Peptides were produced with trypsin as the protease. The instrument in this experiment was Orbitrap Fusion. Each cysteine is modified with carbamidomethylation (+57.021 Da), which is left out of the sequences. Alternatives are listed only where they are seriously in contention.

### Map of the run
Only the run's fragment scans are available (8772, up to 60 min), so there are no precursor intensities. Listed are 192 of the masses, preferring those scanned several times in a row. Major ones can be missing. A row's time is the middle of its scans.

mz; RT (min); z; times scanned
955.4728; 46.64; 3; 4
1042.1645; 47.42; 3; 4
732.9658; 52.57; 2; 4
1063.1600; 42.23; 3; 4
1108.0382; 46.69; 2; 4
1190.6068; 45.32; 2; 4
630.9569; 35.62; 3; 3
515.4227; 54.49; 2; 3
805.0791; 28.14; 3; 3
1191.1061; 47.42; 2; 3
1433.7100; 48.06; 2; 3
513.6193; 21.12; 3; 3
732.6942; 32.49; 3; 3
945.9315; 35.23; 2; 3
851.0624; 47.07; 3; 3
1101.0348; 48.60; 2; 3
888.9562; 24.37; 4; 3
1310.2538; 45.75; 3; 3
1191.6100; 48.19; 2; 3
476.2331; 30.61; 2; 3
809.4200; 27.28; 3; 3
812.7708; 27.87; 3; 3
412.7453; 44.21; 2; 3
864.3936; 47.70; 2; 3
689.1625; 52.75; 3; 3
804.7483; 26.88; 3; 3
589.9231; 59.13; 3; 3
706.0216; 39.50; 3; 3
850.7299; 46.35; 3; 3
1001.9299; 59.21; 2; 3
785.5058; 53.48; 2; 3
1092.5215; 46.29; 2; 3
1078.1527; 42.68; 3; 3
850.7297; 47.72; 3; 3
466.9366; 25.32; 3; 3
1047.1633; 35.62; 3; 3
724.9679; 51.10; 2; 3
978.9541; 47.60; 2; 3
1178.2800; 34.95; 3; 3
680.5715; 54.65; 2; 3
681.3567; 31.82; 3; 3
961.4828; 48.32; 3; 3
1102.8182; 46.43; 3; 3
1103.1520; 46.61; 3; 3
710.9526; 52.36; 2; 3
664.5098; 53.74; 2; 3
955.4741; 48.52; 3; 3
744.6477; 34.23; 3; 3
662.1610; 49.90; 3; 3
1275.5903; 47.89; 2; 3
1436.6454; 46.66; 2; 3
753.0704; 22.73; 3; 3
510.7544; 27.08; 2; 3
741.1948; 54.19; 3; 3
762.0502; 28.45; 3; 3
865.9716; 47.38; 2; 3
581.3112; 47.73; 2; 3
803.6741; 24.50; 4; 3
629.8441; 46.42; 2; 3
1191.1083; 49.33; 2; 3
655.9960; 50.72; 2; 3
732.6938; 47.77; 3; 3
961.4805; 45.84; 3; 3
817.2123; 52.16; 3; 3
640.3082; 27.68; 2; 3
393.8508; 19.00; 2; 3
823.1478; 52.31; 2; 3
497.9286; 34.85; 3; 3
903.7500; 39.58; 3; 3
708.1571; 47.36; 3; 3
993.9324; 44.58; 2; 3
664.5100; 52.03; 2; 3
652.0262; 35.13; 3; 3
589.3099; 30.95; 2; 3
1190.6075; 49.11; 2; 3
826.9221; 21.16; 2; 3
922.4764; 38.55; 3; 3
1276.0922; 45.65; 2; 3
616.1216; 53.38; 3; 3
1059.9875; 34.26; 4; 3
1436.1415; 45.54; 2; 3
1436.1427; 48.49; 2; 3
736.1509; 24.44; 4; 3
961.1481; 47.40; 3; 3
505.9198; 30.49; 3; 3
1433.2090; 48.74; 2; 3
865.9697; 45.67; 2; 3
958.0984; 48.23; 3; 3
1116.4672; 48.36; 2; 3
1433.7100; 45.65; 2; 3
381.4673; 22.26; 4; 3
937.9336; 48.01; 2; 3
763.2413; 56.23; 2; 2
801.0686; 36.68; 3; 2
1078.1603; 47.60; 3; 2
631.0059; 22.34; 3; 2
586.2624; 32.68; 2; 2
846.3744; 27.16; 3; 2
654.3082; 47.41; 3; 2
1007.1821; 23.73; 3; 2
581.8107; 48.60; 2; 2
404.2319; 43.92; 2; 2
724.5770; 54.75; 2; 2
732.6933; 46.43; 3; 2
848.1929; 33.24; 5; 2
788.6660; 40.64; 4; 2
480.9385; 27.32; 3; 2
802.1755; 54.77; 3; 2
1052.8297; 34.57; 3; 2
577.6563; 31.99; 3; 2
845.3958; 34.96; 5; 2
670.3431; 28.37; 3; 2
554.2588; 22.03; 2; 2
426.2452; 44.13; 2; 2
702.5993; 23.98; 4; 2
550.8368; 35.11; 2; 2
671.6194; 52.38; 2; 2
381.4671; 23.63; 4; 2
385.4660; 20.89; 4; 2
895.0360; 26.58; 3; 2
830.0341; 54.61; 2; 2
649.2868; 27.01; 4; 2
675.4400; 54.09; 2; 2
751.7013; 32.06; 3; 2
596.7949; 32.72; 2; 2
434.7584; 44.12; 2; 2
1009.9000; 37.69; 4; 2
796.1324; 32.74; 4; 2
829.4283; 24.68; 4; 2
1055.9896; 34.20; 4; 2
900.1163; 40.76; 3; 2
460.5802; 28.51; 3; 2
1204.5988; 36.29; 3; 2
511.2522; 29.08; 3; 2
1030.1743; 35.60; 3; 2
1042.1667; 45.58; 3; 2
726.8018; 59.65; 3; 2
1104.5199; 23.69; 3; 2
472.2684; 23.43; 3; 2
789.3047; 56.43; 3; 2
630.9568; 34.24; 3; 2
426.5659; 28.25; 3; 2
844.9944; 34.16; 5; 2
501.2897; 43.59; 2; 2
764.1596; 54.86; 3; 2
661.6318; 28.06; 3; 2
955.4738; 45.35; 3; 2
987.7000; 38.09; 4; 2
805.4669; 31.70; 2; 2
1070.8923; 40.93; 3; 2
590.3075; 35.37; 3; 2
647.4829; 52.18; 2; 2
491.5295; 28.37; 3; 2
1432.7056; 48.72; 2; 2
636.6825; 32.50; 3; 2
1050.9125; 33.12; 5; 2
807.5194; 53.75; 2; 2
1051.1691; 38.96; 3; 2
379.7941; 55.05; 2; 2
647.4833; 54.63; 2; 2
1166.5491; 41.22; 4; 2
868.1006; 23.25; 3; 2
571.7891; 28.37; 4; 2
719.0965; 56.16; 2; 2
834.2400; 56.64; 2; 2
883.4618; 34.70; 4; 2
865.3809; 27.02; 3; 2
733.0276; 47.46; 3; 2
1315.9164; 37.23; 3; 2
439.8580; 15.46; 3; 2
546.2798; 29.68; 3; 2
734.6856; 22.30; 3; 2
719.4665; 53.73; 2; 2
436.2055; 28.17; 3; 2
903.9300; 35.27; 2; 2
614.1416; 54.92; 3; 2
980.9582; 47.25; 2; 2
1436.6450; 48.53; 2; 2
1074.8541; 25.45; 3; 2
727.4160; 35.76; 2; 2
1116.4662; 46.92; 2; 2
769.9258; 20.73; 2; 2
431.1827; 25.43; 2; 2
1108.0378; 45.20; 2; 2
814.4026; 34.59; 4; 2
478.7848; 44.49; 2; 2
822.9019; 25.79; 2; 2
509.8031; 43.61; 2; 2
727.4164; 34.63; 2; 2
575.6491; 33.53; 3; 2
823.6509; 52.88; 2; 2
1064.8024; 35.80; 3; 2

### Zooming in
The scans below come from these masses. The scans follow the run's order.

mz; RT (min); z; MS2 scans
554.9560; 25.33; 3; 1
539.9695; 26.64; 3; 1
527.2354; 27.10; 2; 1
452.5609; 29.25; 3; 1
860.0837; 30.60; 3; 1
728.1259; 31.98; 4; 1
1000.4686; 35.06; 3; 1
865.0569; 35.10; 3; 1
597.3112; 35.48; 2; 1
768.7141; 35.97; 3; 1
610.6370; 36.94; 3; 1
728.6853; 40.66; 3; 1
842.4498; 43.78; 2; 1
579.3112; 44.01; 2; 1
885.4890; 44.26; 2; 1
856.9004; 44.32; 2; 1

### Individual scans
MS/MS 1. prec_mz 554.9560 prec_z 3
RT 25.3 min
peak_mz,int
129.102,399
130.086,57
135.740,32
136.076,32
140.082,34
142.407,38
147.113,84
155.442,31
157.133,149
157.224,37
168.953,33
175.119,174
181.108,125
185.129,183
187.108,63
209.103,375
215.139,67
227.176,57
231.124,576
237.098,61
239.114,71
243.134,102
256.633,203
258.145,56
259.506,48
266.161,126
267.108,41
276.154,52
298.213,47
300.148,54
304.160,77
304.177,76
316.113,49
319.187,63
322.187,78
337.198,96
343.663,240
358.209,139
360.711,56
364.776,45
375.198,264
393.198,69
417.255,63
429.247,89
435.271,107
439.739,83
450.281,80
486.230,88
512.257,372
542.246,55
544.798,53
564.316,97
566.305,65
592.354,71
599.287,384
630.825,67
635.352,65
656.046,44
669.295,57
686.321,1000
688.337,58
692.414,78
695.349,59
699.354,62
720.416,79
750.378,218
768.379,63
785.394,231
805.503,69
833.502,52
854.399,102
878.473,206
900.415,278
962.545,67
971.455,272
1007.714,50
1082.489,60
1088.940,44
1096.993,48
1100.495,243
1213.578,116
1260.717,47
Hits:
* KHALLEADVSSHAER	firm
Interpreted peaks:
m/z 157.133: int(AL-CO)
m/z 175.119: y1+
m/z 181.108: int(HA-CO)
m/z 185.129: int(AL)
m/z 187.108: int(VS)
m/z 209.103: int(HA)
m/z 215.139: int(LE-CO)
m/z 227.176: int(LL)
m/z 243.134: int(LE)
m/z 256.633: y4++
m/z 266.161: b2+
m/z 298.213: int(ALL)
m/z 300.148: y5++
m/z 304.160: y2+
m/z 316.113: int(EAD)
m/z 319.187: b3-H2O+
m/z 322.187: int(HAL)
m/z 337.198: b3+
m/z 343.663: y6++
m/z 375.198: y3+
m/z 393.198: y7++
m/z 435.271: int(HALL)
m/z 439.739: b8++
m/z 450.281: b4+
m/z 486.230: y9++
m/z 512.257: y4+
m/z 599.287: y5+
m/z 669.295: y6-NH3+
m/z 686.321: y6+
m/z 692.414: b6+
m/z 699.354: y13++
m/z 785.394: y7+
m/z 878.473: b8+
m/z 900.415: y8+
m/z 971.455: y9+
m/z 1082.489: y10-H2O+
m/z 1100.495: y10+
m/z 1213.578: y11+

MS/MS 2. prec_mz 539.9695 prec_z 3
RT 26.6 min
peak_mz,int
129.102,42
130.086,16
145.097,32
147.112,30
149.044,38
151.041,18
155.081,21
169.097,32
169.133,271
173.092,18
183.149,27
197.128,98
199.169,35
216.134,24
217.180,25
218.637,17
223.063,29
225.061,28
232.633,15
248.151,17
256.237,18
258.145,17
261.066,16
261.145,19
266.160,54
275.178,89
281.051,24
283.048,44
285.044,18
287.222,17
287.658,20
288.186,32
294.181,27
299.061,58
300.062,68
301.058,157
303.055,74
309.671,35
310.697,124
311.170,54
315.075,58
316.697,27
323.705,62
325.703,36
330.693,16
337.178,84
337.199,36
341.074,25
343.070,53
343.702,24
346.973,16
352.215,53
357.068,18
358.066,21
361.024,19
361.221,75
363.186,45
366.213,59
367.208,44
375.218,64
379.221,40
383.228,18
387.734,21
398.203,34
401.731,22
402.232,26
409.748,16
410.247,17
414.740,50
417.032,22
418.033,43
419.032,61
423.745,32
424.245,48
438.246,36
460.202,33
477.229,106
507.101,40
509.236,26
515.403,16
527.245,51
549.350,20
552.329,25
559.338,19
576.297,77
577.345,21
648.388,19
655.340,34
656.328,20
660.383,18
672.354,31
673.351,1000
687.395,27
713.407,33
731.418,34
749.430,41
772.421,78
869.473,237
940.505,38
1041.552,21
Hits:
* HKTPITAPVPVNSEK	firm
Interpreted peaks:
m/z 129.102: y1-H2O+
m/z 130.086: y1-NH3+
m/z 147.112: y1+
m/z 169.097: int(AP)
m/z 169.133: int(PV-CO)
m/z 173.092: y3-H2O++
m/z 197.128: int(PV)
m/z 232.633: b4++
m/z 248.151: b2-H2O+
m/z 258.145: y2-H2O+
m/z 266.160: b2+
m/z 294.181: int(PVP)
m/z 311.170: int(PVN)
m/z 330.693: b6-H2O++
m/z 337.178: y6++
m/z 363.186: y3+
m/z 366.213: b7-H2O++
m/z 367.208: b3+
m/z 375.218: b7++
m/z 383.228: int(PITA)
m/z 398.203: int(PVNS)
m/z 414.740: b8-H2O++
m/z 423.745: b8++
m/z 460.202: y4-NH3+
m/z 477.229: y4+
m/z 527.245: int(PVNSE)
m/z 549.350: a5+
m/z 559.338: b5-H2O+
m/z 576.297: y5+
m/z 577.345: b5+
m/z 655.340: y6-H2O+
m/z 656.328: y6-NH3+
m/z 660.383: b6-H2O+
m/z 673.351: y6+
m/z 731.418: b7-H2O+
m/z 749.430: b7+
m/z 772.421: y7+
m/z 869.473: y8+
m/z 940.505: y9+
m/z 1041.552: y10+

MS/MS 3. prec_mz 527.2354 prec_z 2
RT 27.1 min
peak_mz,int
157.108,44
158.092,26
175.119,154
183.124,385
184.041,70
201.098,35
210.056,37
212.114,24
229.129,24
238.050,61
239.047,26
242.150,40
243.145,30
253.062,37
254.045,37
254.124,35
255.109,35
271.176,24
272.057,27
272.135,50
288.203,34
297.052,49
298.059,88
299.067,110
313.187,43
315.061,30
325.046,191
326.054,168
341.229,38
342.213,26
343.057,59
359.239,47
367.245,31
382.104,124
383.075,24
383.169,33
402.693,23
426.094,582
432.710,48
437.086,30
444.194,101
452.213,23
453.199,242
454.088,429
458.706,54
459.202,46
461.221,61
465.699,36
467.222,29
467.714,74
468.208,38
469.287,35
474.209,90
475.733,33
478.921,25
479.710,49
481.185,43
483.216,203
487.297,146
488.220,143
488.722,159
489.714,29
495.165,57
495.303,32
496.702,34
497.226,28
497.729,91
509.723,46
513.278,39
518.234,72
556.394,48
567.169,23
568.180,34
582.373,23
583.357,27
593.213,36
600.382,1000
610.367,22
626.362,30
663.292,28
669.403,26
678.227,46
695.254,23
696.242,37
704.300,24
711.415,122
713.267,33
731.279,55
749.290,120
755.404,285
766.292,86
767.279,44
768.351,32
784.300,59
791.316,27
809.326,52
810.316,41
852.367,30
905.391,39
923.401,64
Hits:
* DRELQALR and an iron(III) ion in place of three protons (+52.911 Da), position not fixed by the fragments	good
Interpreted peaks:
m/z 157.108: y1-H2O+
m/z 158.092: y1-NH3+
m/z 175.119: y1+
m/z 271.176: y2-NH3+
m/z 288.203: y2+
m/z 297.052: a2+
m/z 313.187: int(LQA)
m/z 325.046: b2+
m/z 341.229: y3-H2O+
m/z 342.213: y3-NH3+
m/z 359.239: y3+
m/z 426.094: a3+
m/z 454.088: b3+
m/z 469.287: y4-H2O+
m/z 487.297: y4+
m/z 518.234: precursor-H2O++
m/z 567.169: b4+
m/z 583.357: y5-NH3+
m/z 600.382: y5+
m/z 711.415: y6-H2O+

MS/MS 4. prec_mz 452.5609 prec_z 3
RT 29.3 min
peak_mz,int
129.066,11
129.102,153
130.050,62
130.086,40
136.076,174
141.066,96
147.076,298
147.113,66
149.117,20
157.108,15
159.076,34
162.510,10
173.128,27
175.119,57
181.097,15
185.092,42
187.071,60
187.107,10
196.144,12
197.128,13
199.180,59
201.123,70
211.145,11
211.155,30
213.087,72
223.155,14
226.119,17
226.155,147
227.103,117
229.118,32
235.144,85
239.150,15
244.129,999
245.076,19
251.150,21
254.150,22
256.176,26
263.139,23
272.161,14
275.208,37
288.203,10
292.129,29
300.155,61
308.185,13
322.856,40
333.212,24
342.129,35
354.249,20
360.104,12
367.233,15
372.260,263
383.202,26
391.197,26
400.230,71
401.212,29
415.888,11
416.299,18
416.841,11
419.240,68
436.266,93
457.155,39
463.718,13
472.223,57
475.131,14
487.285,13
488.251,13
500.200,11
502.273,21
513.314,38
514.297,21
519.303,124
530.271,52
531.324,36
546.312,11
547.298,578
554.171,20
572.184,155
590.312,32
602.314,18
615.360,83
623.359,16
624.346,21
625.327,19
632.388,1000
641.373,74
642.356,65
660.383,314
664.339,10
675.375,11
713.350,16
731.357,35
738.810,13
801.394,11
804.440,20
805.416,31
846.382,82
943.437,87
Hits:
* ADLIPDEDDPKK	good
Interpreted peaks:
m/z 129.102: y1-H2O+
m/z 130.086: y1-NH3+
m/z 147.113: y1+
m/z 159.076: a2+
m/z 187.071: b2+
m/z 235.144: y4-H2O++
m/z 272.161: a3+
m/z 275.208: y2+
m/z 300.155: b3+
m/z 354.249: y3-H2O+
m/z 372.260: y3+
m/z 472.223: y8++
m/z 487.285: y4+
m/z 602.314: y5+
m/z 713.350: y6-H2O+
m/z 731.357: y6+
m/z 846.382: y7+
m/z 943.437: y8+
Probably mixed in: VYQIPQR (2+), giving y1+ 175.119, b2+ 263.139, b3+ 391.197, y3+ 400.230, y4+ 513.314, y5+ 641.373, y6+ 804.440

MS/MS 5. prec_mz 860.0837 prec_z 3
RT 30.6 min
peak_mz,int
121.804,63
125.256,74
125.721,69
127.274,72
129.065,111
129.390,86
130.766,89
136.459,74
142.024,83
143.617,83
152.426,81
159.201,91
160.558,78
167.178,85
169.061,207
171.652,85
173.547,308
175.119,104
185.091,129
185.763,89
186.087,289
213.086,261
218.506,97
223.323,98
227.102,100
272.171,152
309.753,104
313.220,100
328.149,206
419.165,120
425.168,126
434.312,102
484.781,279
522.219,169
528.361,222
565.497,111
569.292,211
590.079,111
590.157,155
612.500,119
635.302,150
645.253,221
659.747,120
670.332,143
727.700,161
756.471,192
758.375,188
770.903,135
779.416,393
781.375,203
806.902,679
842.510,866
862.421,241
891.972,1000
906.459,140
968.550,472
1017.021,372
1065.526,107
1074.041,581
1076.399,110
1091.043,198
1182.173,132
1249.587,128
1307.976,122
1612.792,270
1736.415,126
Hits:
* GQPDPETIQPGPDYDPDLDKKPR	good
Interpreted peaks:
m/z 169.061: b2-NH3+
m/z 175.119: y1+
m/z 186.087: b2+
m/z 272.171: y2+
m/z 328.149: int(PET)
m/z 484.781: y8++
m/z 528.361: y4+
m/z 569.292: int(PETIQ)
m/z 645.253: int(PGPDYD)
m/z 756.471: y6+
m/z 758.375: y13++
m/z 806.902: y14++
m/z 862.421: y15-NH3++
m/z 968.550: y8+
m/z 1091.043: y19++
m/z 1612.792: y14+

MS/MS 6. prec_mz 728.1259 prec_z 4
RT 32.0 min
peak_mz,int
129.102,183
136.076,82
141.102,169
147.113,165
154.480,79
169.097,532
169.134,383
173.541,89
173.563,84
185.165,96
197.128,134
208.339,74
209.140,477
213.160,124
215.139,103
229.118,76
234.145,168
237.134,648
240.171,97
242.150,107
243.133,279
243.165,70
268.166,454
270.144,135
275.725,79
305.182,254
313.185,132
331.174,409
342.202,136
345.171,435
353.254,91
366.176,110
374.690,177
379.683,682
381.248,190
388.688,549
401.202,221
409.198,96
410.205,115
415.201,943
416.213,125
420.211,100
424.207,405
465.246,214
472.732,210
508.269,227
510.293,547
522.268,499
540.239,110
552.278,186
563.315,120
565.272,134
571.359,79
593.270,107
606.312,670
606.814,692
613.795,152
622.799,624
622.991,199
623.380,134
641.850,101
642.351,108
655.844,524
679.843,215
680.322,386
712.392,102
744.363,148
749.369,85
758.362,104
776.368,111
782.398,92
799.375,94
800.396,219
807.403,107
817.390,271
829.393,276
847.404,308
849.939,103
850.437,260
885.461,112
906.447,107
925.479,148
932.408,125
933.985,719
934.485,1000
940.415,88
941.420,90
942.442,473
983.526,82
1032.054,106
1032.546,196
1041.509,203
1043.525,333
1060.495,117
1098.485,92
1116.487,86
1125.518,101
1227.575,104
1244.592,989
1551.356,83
Hits:
* HVIDSHSAPVPAVLEIPSKDHPYDASK	firm
Interpreted peaks:
m/z 129.102: y1-H2O+
m/z 136.076: immonium Y
m/z 141.102: int(AP-CO)
m/z 147.113: y1+
m/z 169.097: int(AP)
m/z 169.134: int(PV-CO)
m/z 185.165: int(VI-CO)
m/z 197.128: int(PV)
m/z 209.140: a2+
m/z 213.160: int(VI)
m/z 215.139: int(LE-CO)
m/z 229.118: int(ID)
m/z 234.145: y2+
m/z 237.134: b2+
m/z 243.133: int(LE)
m/z 268.166: int(APV)
m/z 305.182: y3+
m/z 313.185: int(PSK)
m/z 342.202: int(VLE)
m/z 345.171: b6++
m/z 379.683: b7-H2O++
m/z 381.248: int(PAVL)
m/z 388.688: b7++
m/z 409.198: y7++
m/z 415.201: b8-H2O++
m/z 420.211: y4+
m/z 424.207: b8++
m/z 465.246: b4+
m/z 472.732: b9++
m/z 510.293: int(PAVLE)
m/z 522.268: b10++
m/z 552.278: b5+
m/z 565.272: int(PSKDH)
m/z 606.312: b12++
m/z 606.814: b12++ 13C
m/z 613.795: y11-H2O++
m/z 622.799: y11++
m/z 622.991: y17+++
m/z 623.380: int(PAVLEI)
m/z 655.844: b13++
m/z 680.322: y6+
m/z 712.392: b14++
m/z 758.362: b7-H2O+
m/z 776.368: b7+
m/z 799.375: y7-H2O+
m/z 817.390: y7+
m/z 829.393: b8-H2O+
m/z 847.404: b8+
m/z 849.939: y15++
m/z 885.461: y16++
m/z 932.408: y8+
m/z 933.985: y17++
m/z 934.485: y17++ 13C
m/z 983.526: y18++
m/z 1032.054: y19++
m/z 1043.525: b10+
m/z 1227.575: y11-NH3+
m/z 1244.592: y11+

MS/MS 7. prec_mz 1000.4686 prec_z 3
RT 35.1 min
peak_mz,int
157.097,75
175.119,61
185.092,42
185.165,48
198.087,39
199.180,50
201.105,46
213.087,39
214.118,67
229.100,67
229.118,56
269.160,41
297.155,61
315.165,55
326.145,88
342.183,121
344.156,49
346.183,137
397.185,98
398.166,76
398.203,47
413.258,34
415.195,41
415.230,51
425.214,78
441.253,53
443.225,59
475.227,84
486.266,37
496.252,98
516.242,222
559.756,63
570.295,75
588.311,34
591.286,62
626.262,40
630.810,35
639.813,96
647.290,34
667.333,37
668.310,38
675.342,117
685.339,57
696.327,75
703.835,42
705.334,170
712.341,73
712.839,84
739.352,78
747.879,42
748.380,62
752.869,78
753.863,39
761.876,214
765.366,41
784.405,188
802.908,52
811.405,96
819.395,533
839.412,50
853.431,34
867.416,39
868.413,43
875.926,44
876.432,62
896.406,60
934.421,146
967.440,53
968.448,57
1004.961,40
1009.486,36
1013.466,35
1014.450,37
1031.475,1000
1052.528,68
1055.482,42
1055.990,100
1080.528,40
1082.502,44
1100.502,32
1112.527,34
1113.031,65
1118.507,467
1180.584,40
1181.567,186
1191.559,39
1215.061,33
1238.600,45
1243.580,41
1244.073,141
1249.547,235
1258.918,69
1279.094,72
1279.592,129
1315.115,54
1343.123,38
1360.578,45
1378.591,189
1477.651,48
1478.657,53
Hits:
* VGGTGAAGGRPGNEPMLVEMSPDGSSLENGR	firm
Interpreted peaks:
m/z 157.097: b2+
m/z 175.119: y1+
m/z 185.092: int(SP)
m/z 201.105: int(PM-CO)
m/z 213.087: int(PD)
m/z 214.118: b3+
m/z 229.100: int(PM)
m/z 229.118: int(VE)
m/z 297.155: b4-H2O+
m/z 315.165: b4+
m/z 342.183: int(PML)
m/z 346.183: y3+
m/z 398.166: int(PGNE)
m/z 415.230: a6+
m/z 425.214: b6-H2O+
m/z 441.253: int(PMLV)
m/z 443.225: b6+
m/z 475.227: y4+
m/z 496.252: b7-H2O+
m/z 516.242: y10++
m/z 559.756: y11++
m/z 570.295: y5-H2O+
m/z 588.311: y5+
m/z 591.286: b14++
m/z 626.262: int(PGNEPM)
m/z 630.810: b15-H2O++
m/z 639.813: b15++
m/z 675.342: y6+
m/z 696.327: b16-H2O++
m/z 705.334: b16++
m/z 752.869: b17-H2O++
m/z 761.876: b17++
m/z 784.405: b10+
m/z 811.405: b18++
m/z 819.395: y8+
m/z 867.416: b19-NH3++
m/z 875.926: b19++
m/z 876.432: b19++ 13C
m/z 934.421: y9+
m/z 967.440: y30+++
m/z 1013.466: y10-H2O+
m/z 1014.450: y10-NH3+
m/z 1031.475: y10+
m/z 1052.528: b13+
m/z 1082.502: b23-NH3++
m/z 1100.502: y11-H2O+
m/z 1118.507: y11+
m/z 1181.567: b14+
m/z 1215.061: y23++
m/z 1243.580: y24++
m/z 1249.547: y12+
m/z 1279.094: y25++
m/z 1279.592: y25++ 13C
m/z 1343.123: y27++
m/z 1360.578: y13-H2O+
m/z 1378.591: y13+
m/z 1477.651: y14+
m/z 1478.657: y14+ 13C

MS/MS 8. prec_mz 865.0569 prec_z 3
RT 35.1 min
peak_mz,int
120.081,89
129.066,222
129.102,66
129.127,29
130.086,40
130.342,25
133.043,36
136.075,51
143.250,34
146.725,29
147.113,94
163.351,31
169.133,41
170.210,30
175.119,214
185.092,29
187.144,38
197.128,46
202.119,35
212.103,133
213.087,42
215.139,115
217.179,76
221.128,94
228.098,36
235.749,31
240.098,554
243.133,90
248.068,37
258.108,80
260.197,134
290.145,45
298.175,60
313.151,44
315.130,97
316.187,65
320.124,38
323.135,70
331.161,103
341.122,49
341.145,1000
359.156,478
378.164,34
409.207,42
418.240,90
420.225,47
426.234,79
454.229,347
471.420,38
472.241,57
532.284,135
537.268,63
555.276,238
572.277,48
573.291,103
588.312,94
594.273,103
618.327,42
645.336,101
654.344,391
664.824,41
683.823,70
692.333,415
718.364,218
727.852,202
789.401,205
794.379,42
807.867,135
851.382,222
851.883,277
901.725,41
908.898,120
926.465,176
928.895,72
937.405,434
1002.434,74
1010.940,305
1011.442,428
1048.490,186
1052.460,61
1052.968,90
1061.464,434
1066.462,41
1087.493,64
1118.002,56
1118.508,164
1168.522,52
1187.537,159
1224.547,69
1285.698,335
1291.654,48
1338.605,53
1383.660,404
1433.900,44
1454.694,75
Hits:
* (+42.01)-SQTLTFGDSCAPVTCHAWNKDR	firm
Interpreted peaks:
m/z 120.081: immonium F
m/z 133.043: immonium C(cam)
m/z 169.133: int(PV-CO)
m/z 175.119: y1+
m/z 187.144: int(TL-CO)
m/z 197.128: int(PV)
m/z 215.139: int(TL)
m/z 240.098: b2-H2O+
m/z 248.068: int(SC)
m/z 258.108: b2+
m/z 290.145: y2+
m/z 298.175: int(PVT)
m/z 316.187: int(TLT)
m/z 320.124: int(FGD)
m/z 331.161: a3+
m/z 341.145: b3-H2O+
m/z 359.156: b3+
m/z 418.240: y3+
m/z 454.229: b4-H2O+
m/z 472.241: b4+
m/z 532.284: y4+
m/z 555.276: b5-H2O+
m/z 573.291: b5+
m/z 594.273: y9++
m/z 683.823: y11-NH3++
m/z 692.333: y11++
m/z 718.364: y5+
m/z 727.852: y12++
m/z 789.401: y6+
m/z 807.867: y13++
m/z 851.382: y14++
m/z 851.883: y14++ 13C
m/z 908.898: y15++
m/z 926.465: y7+
m/z 928.895: y16-NH3++
m/z 937.405: y16++
m/z 1002.434: y17-NH3++
m/z 1010.940: y17++
m/z 1011.442: y17++ 13C
m/z 1052.460: y18-H2O++
m/z 1052.968: y18-H2O++ 13C
m/z 1061.464: y18++
m/z 1118.002: y19++
m/z 1168.522: y20++
m/z 1187.537: y9+
m/z 1383.660: y11+
m/z 1454.694: y12+

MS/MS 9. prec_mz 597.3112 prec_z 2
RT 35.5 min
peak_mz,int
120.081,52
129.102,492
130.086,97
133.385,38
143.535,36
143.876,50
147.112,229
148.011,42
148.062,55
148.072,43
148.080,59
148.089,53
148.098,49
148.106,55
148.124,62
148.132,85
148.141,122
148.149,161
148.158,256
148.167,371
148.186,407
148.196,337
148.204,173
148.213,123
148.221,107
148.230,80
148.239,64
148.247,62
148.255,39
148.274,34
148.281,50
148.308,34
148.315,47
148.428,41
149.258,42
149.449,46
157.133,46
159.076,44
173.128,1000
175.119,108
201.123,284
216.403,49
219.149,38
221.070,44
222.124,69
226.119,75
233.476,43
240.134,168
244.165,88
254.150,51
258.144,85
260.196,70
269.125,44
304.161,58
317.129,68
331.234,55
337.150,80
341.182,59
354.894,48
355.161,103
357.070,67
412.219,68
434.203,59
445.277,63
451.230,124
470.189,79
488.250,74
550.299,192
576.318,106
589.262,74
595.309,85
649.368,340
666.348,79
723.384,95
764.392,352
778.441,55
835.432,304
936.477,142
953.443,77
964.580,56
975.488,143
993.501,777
Hits:
* SLGTADVVFER	firm
Interpreted peaks:
m/z 120.081: immonium F
m/z 159.076: int(GT)
m/z 173.128: a2+
m/z 175.119: y1+
m/z 201.123: b2+
m/z 240.134: b3-H2O+
m/z 258.144: b3+
m/z 304.161: y2+
m/z 341.182: b4-H2O+
m/z 412.219: b5-H2O+
m/z 434.203: y3-NH3+
m/z 451.230: y3+
m/z 488.250: y9-H2O++
m/z 550.299: y4+
m/z 649.368: y5+
m/z 764.392: y6+
m/z 835.432: y7+
m/z 936.477: y8+
m/z 975.488: y9-H2O+
m/z 993.501: y9+

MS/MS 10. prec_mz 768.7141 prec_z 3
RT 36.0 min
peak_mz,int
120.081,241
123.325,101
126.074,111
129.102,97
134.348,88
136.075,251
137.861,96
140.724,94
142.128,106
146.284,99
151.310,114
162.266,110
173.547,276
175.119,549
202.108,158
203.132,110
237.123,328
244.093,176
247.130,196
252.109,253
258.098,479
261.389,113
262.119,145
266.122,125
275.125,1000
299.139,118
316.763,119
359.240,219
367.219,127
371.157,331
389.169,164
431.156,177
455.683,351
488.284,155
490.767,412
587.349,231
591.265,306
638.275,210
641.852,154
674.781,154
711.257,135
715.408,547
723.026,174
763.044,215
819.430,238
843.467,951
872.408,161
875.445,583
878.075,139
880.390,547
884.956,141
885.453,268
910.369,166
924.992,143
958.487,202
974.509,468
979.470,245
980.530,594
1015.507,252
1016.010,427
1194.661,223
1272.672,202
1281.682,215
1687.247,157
Hits:
* HHNFMQDLSTLHQQVEAIR	firm
Interpreted peaks:
m/z 120.081: immonium F
m/z 175.119: y1+
m/z 244.093: int(QD)
m/z 247.130: a2+
m/z 252.109: int(HN)
m/z 262.119: int(NF)
m/z 266.122: int(HQ)
m/z 275.125: b2+
m/z 359.240: y3+
m/z 371.157: b3-H2O+
m/z 389.169: b3+
m/z 455.683: b7++
m/z 488.284: y4+
m/z 490.767: y8++
m/z 587.349: y5+
m/z 715.408: y6+
m/z 723.026: y18+++
m/z 763.044: precursor-NH3+++
m/z 819.430: y14++
m/z 843.467: y7+
m/z 884.956: y15++
m/z 885.453: y15++ 13C
m/z 910.369: b7+
m/z 958.487: y16++
m/z 980.530: y8+
m/z 1015.507: y17++
m/z 1016.010: y17++ 13C
m/z 1194.661: y10+
m/z 1281.682: y11+

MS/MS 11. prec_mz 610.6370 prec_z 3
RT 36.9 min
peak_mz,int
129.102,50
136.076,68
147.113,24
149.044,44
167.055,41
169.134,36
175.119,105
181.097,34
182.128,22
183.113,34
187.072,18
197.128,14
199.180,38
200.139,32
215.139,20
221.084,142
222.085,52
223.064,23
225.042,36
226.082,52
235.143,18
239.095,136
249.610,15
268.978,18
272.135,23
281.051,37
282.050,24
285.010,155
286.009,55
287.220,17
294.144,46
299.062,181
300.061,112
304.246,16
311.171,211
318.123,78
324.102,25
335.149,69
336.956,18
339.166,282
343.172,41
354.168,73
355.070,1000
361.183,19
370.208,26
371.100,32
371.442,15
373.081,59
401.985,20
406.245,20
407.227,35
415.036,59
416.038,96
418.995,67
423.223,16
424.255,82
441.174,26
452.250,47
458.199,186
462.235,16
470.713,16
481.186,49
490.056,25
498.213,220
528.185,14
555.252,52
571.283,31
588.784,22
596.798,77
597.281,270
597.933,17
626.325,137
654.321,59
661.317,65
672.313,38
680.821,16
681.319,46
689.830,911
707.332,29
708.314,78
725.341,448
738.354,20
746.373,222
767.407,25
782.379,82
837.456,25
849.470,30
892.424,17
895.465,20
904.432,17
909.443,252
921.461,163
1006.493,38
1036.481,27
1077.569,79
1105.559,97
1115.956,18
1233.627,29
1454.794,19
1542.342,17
Hits:
* (-17.03)-QNLIGERDPVQVYCR	firm
Interpreted peaks:
m/z 136.076: immonium Y
m/z 169.134: int(PV-CO)
m/z 175.119: y1+
m/z 187.072: int(GE)
m/z 197.128: int(PV)
m/z 226.082: b2+
m/z 249.610: y3++
m/z 272.135: int(RD)
m/z 311.171: a3+
m/z 318.123: y2-NH3+
m/z 324.102: int(YC)
m/z 335.149: y2+
m/z 339.166: b3+
m/z 343.172: int(GER)
m/z 424.255: a4+
m/z 452.250: b4+
m/z 458.199: int(GERD)
m/z 481.186: y3-NH3+
m/z 498.213: y3+
m/z 596.798: y9++
m/z 597.281: y4+
m/z 661.317: y10++
m/z 680.821: y11-H2O++
m/z 681.319: y11-NH3++
m/z 689.830: y11++
m/z 708.314: y5-NH3+
m/z 725.341: y5+
m/z 746.373: y12++
m/z 904.432: y7-NH3+
m/z 909.443: b8+
m/z 921.461: y7+
m/z 1006.493: b9+
m/z 1036.481: y8+
m/z 1077.569: a10+
m/z 1105.559: b10+
m/z 1233.627: b11+

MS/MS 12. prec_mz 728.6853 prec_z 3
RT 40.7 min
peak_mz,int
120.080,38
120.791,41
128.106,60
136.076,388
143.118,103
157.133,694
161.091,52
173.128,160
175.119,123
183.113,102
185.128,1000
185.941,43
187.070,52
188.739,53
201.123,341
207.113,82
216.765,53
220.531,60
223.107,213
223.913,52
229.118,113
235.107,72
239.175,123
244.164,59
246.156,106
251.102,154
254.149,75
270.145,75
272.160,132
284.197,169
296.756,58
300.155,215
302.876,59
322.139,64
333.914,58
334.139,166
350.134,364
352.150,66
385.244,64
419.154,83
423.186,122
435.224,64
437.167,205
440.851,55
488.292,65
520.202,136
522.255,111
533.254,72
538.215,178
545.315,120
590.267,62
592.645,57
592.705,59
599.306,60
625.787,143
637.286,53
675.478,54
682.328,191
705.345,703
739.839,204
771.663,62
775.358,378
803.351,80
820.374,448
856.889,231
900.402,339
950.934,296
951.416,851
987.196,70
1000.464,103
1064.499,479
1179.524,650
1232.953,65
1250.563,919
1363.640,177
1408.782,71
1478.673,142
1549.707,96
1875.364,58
Hits:
* LAVTSYADIADLMDCGNKAR	firm
Interpreted peaks:
m/z 136.076: immonium Y
m/z 157.133: a2+
m/z 173.128: int(VT-CO)
m/z 175.119: y1+
m/z 183.113: int(VT-H2O)
m/z 185.128: b2+
m/z 187.070: int(AD)
m/z 201.123: int(VT)
m/z 207.113: int(YA-CO)
m/z 223.107: int(SY-CO)
m/z 229.118: int(DI)
m/z 235.107: int(YA)
m/z 246.156: y2+
m/z 251.102: int(SY)
m/z 254.149: int(AVT-H2O)
m/z 272.160: int(AVT)
m/z 284.197: b3+
m/z 300.155: int(ADI)
m/z 322.139: int(SYA)
m/z 334.139: int(TSY-H2O)
m/z 350.134: int(YAD)
m/z 352.150: int(TSY)
m/z 385.244: b4+
m/z 423.186: int(TSYA)
m/z 437.167: int(SYAD)
m/z 488.292: y4+
m/z 545.315: y5+
m/z 590.267: y10++
m/z 625.787: y11++
m/z 682.328: y12++
m/z 705.345: y6+
m/z 739.839: y13++
m/z 775.358: y14++
m/z 803.351: y7-NH3+
m/z 820.374: y7+
m/z 856.889: y15++
m/z 900.402: y16++
m/z 950.934: y17++
m/z 951.416: y8+
m/z 1000.464: y18++
m/z 1064.499: y9+
m/z 1179.524: y10+
m/z 1250.563: y11+
m/z 1363.640: y12+
m/z 1478.673: y13+
m/z 1549.707: y14+

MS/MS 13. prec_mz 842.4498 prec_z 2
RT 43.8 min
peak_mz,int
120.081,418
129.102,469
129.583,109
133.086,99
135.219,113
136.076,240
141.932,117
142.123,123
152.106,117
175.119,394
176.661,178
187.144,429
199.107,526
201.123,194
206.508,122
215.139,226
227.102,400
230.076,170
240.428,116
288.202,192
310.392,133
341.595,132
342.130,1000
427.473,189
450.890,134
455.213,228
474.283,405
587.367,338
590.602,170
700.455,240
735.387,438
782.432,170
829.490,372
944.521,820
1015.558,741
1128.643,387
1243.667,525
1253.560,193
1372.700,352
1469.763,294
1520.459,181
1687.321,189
Hits:
* ITPEDLADELLWLR	firm
Interpreted peaks:
m/z 175.119: y1+
m/z 187.144: a2+
m/z 199.107: int(TP)
m/z 215.139: b2+
m/z 227.102: int(PE)
m/z 288.202: y2+
m/z 342.130: int(PED)
m/z 455.213: int(PEDL)
m/z 474.283: y3+
m/z 587.367: y4+
m/z 700.455: y5+
m/z 735.387: y12++
m/z 829.490: y6+
m/z 944.521: y7+
m/z 1015.558: y8+
m/z 1128.643: y9+
m/z 1243.667: y10+
m/z 1372.700: y11+
m/z 1469.763: y12+

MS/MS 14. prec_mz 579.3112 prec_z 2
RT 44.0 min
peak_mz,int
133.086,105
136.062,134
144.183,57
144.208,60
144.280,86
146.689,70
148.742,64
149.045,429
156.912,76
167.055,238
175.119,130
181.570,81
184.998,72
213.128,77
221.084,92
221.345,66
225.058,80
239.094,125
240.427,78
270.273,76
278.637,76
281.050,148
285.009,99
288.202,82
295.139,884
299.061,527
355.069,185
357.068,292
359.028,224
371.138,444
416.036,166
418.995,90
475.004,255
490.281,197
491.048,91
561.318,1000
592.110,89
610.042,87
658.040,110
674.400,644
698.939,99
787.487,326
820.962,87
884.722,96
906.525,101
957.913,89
Hits:
* (-17.03)-QAGMLIAAMIR	firm
Interpreted peaks:
m/z 175.119: y1+
m/z 288.202: y2+
m/z 371.138: b4+
m/z 490.281: y4+
m/z 561.318: y5+
m/z 674.400: y6+
m/z 787.487: y7+

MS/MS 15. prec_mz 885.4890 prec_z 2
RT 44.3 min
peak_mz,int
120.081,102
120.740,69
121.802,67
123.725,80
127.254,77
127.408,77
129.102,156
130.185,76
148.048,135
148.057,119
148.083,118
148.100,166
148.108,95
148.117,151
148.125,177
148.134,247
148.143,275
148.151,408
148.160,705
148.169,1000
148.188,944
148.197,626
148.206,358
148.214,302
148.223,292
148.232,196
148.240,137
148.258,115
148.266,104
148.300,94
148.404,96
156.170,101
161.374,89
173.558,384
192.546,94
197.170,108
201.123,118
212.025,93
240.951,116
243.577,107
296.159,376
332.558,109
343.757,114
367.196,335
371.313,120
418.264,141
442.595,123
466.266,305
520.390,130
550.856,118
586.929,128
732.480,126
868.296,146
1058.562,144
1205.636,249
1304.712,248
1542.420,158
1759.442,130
Hits:
* (-17.03)-QIAAVVFSTLAFIHNR	tentative
Interpreted peaks:
m/z 120.081: immonium F
m/z 296.159: b3+
m/z 367.196: b4+
m/z 466.266: b5+
m/z 1058.562: y9+
m/z 1205.636: y10+
m/z 1304.712: y11+

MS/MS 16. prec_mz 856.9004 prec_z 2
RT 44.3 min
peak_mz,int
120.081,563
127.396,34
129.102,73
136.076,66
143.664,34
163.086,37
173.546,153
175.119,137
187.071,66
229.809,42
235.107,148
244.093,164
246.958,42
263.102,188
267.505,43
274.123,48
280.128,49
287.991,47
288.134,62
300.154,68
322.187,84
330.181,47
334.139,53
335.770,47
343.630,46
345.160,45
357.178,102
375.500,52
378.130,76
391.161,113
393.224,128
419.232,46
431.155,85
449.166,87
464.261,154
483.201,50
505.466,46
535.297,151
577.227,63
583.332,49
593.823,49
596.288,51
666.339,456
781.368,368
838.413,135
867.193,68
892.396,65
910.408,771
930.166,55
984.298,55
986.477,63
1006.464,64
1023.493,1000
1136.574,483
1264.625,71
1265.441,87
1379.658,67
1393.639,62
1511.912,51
Hits:
* ADFDQLLEDMAAAFR	firm
Interpreted peaks:
m/z 120.081: immonium F
m/z 175.119: y1+
m/z 187.071: b2+
m/z 235.107: int(DF-CO)
m/z 244.093: int(DQ)
m/z 263.102: int(DF)
m/z 274.123: int(MAA)
m/z 322.187: y2+
m/z 334.139: b3+
m/z 345.160: int(MAAA)
m/z 357.178: int(DQL)
m/z 378.130: int(DFD)
m/z 391.161: int(FDQ)
m/z 393.224: y3+
m/z 431.155: b4-H2O+
m/z 449.166: b4+
m/z 464.261: y4+
m/z 535.297: y5+
m/z 577.227: b5+
m/z 666.339: y6+
m/z 781.368: y7+
m/z 892.396: y8-H2O+
m/z 910.408: y8+
m/z 1006.464: y9-NH3+
m/z 1023.493: y9+
m/z 1136.574: y10+
m/z 1264.625: y11+
m/z 1379.658: y12+

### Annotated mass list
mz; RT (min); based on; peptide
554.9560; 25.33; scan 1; KHALLEADVSSHAER
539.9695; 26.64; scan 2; HKTPITAPVPVNSEK
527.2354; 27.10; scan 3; DRELQALR with an iron(III) ion in place of three protons (+52.911 Da) (unlocalised)
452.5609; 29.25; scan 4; ADLIPDEDDPKK
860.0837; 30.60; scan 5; GQPDPETIQPGPDYDPDLDKKPR
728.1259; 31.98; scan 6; HVIDSHSAPVPAVLEIPSKDHPYDASK
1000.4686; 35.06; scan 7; VGGTGAAGGRPGNEPMLVEMSPDGSSLENGR
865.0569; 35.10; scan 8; (+42.01)-SQTLTFGDSCAPVTCHAWNKDR
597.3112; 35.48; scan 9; SLGTADVVFER
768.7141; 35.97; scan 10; HHNFMQDLSTLHQQVEAIR
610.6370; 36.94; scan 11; (-17.03)-QNLIGERDPVQVYCR
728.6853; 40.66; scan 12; LAVTSYADIADLMDCGNKAR
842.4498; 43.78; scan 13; ITPEDLADELLWLR
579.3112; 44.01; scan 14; (-17.03)-QAGMLIAAMIR
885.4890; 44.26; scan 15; (-17.03)-QIAAVVFSTLAFIHNR (uncertain)
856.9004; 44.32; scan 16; ADFDQLLEDMAAAFR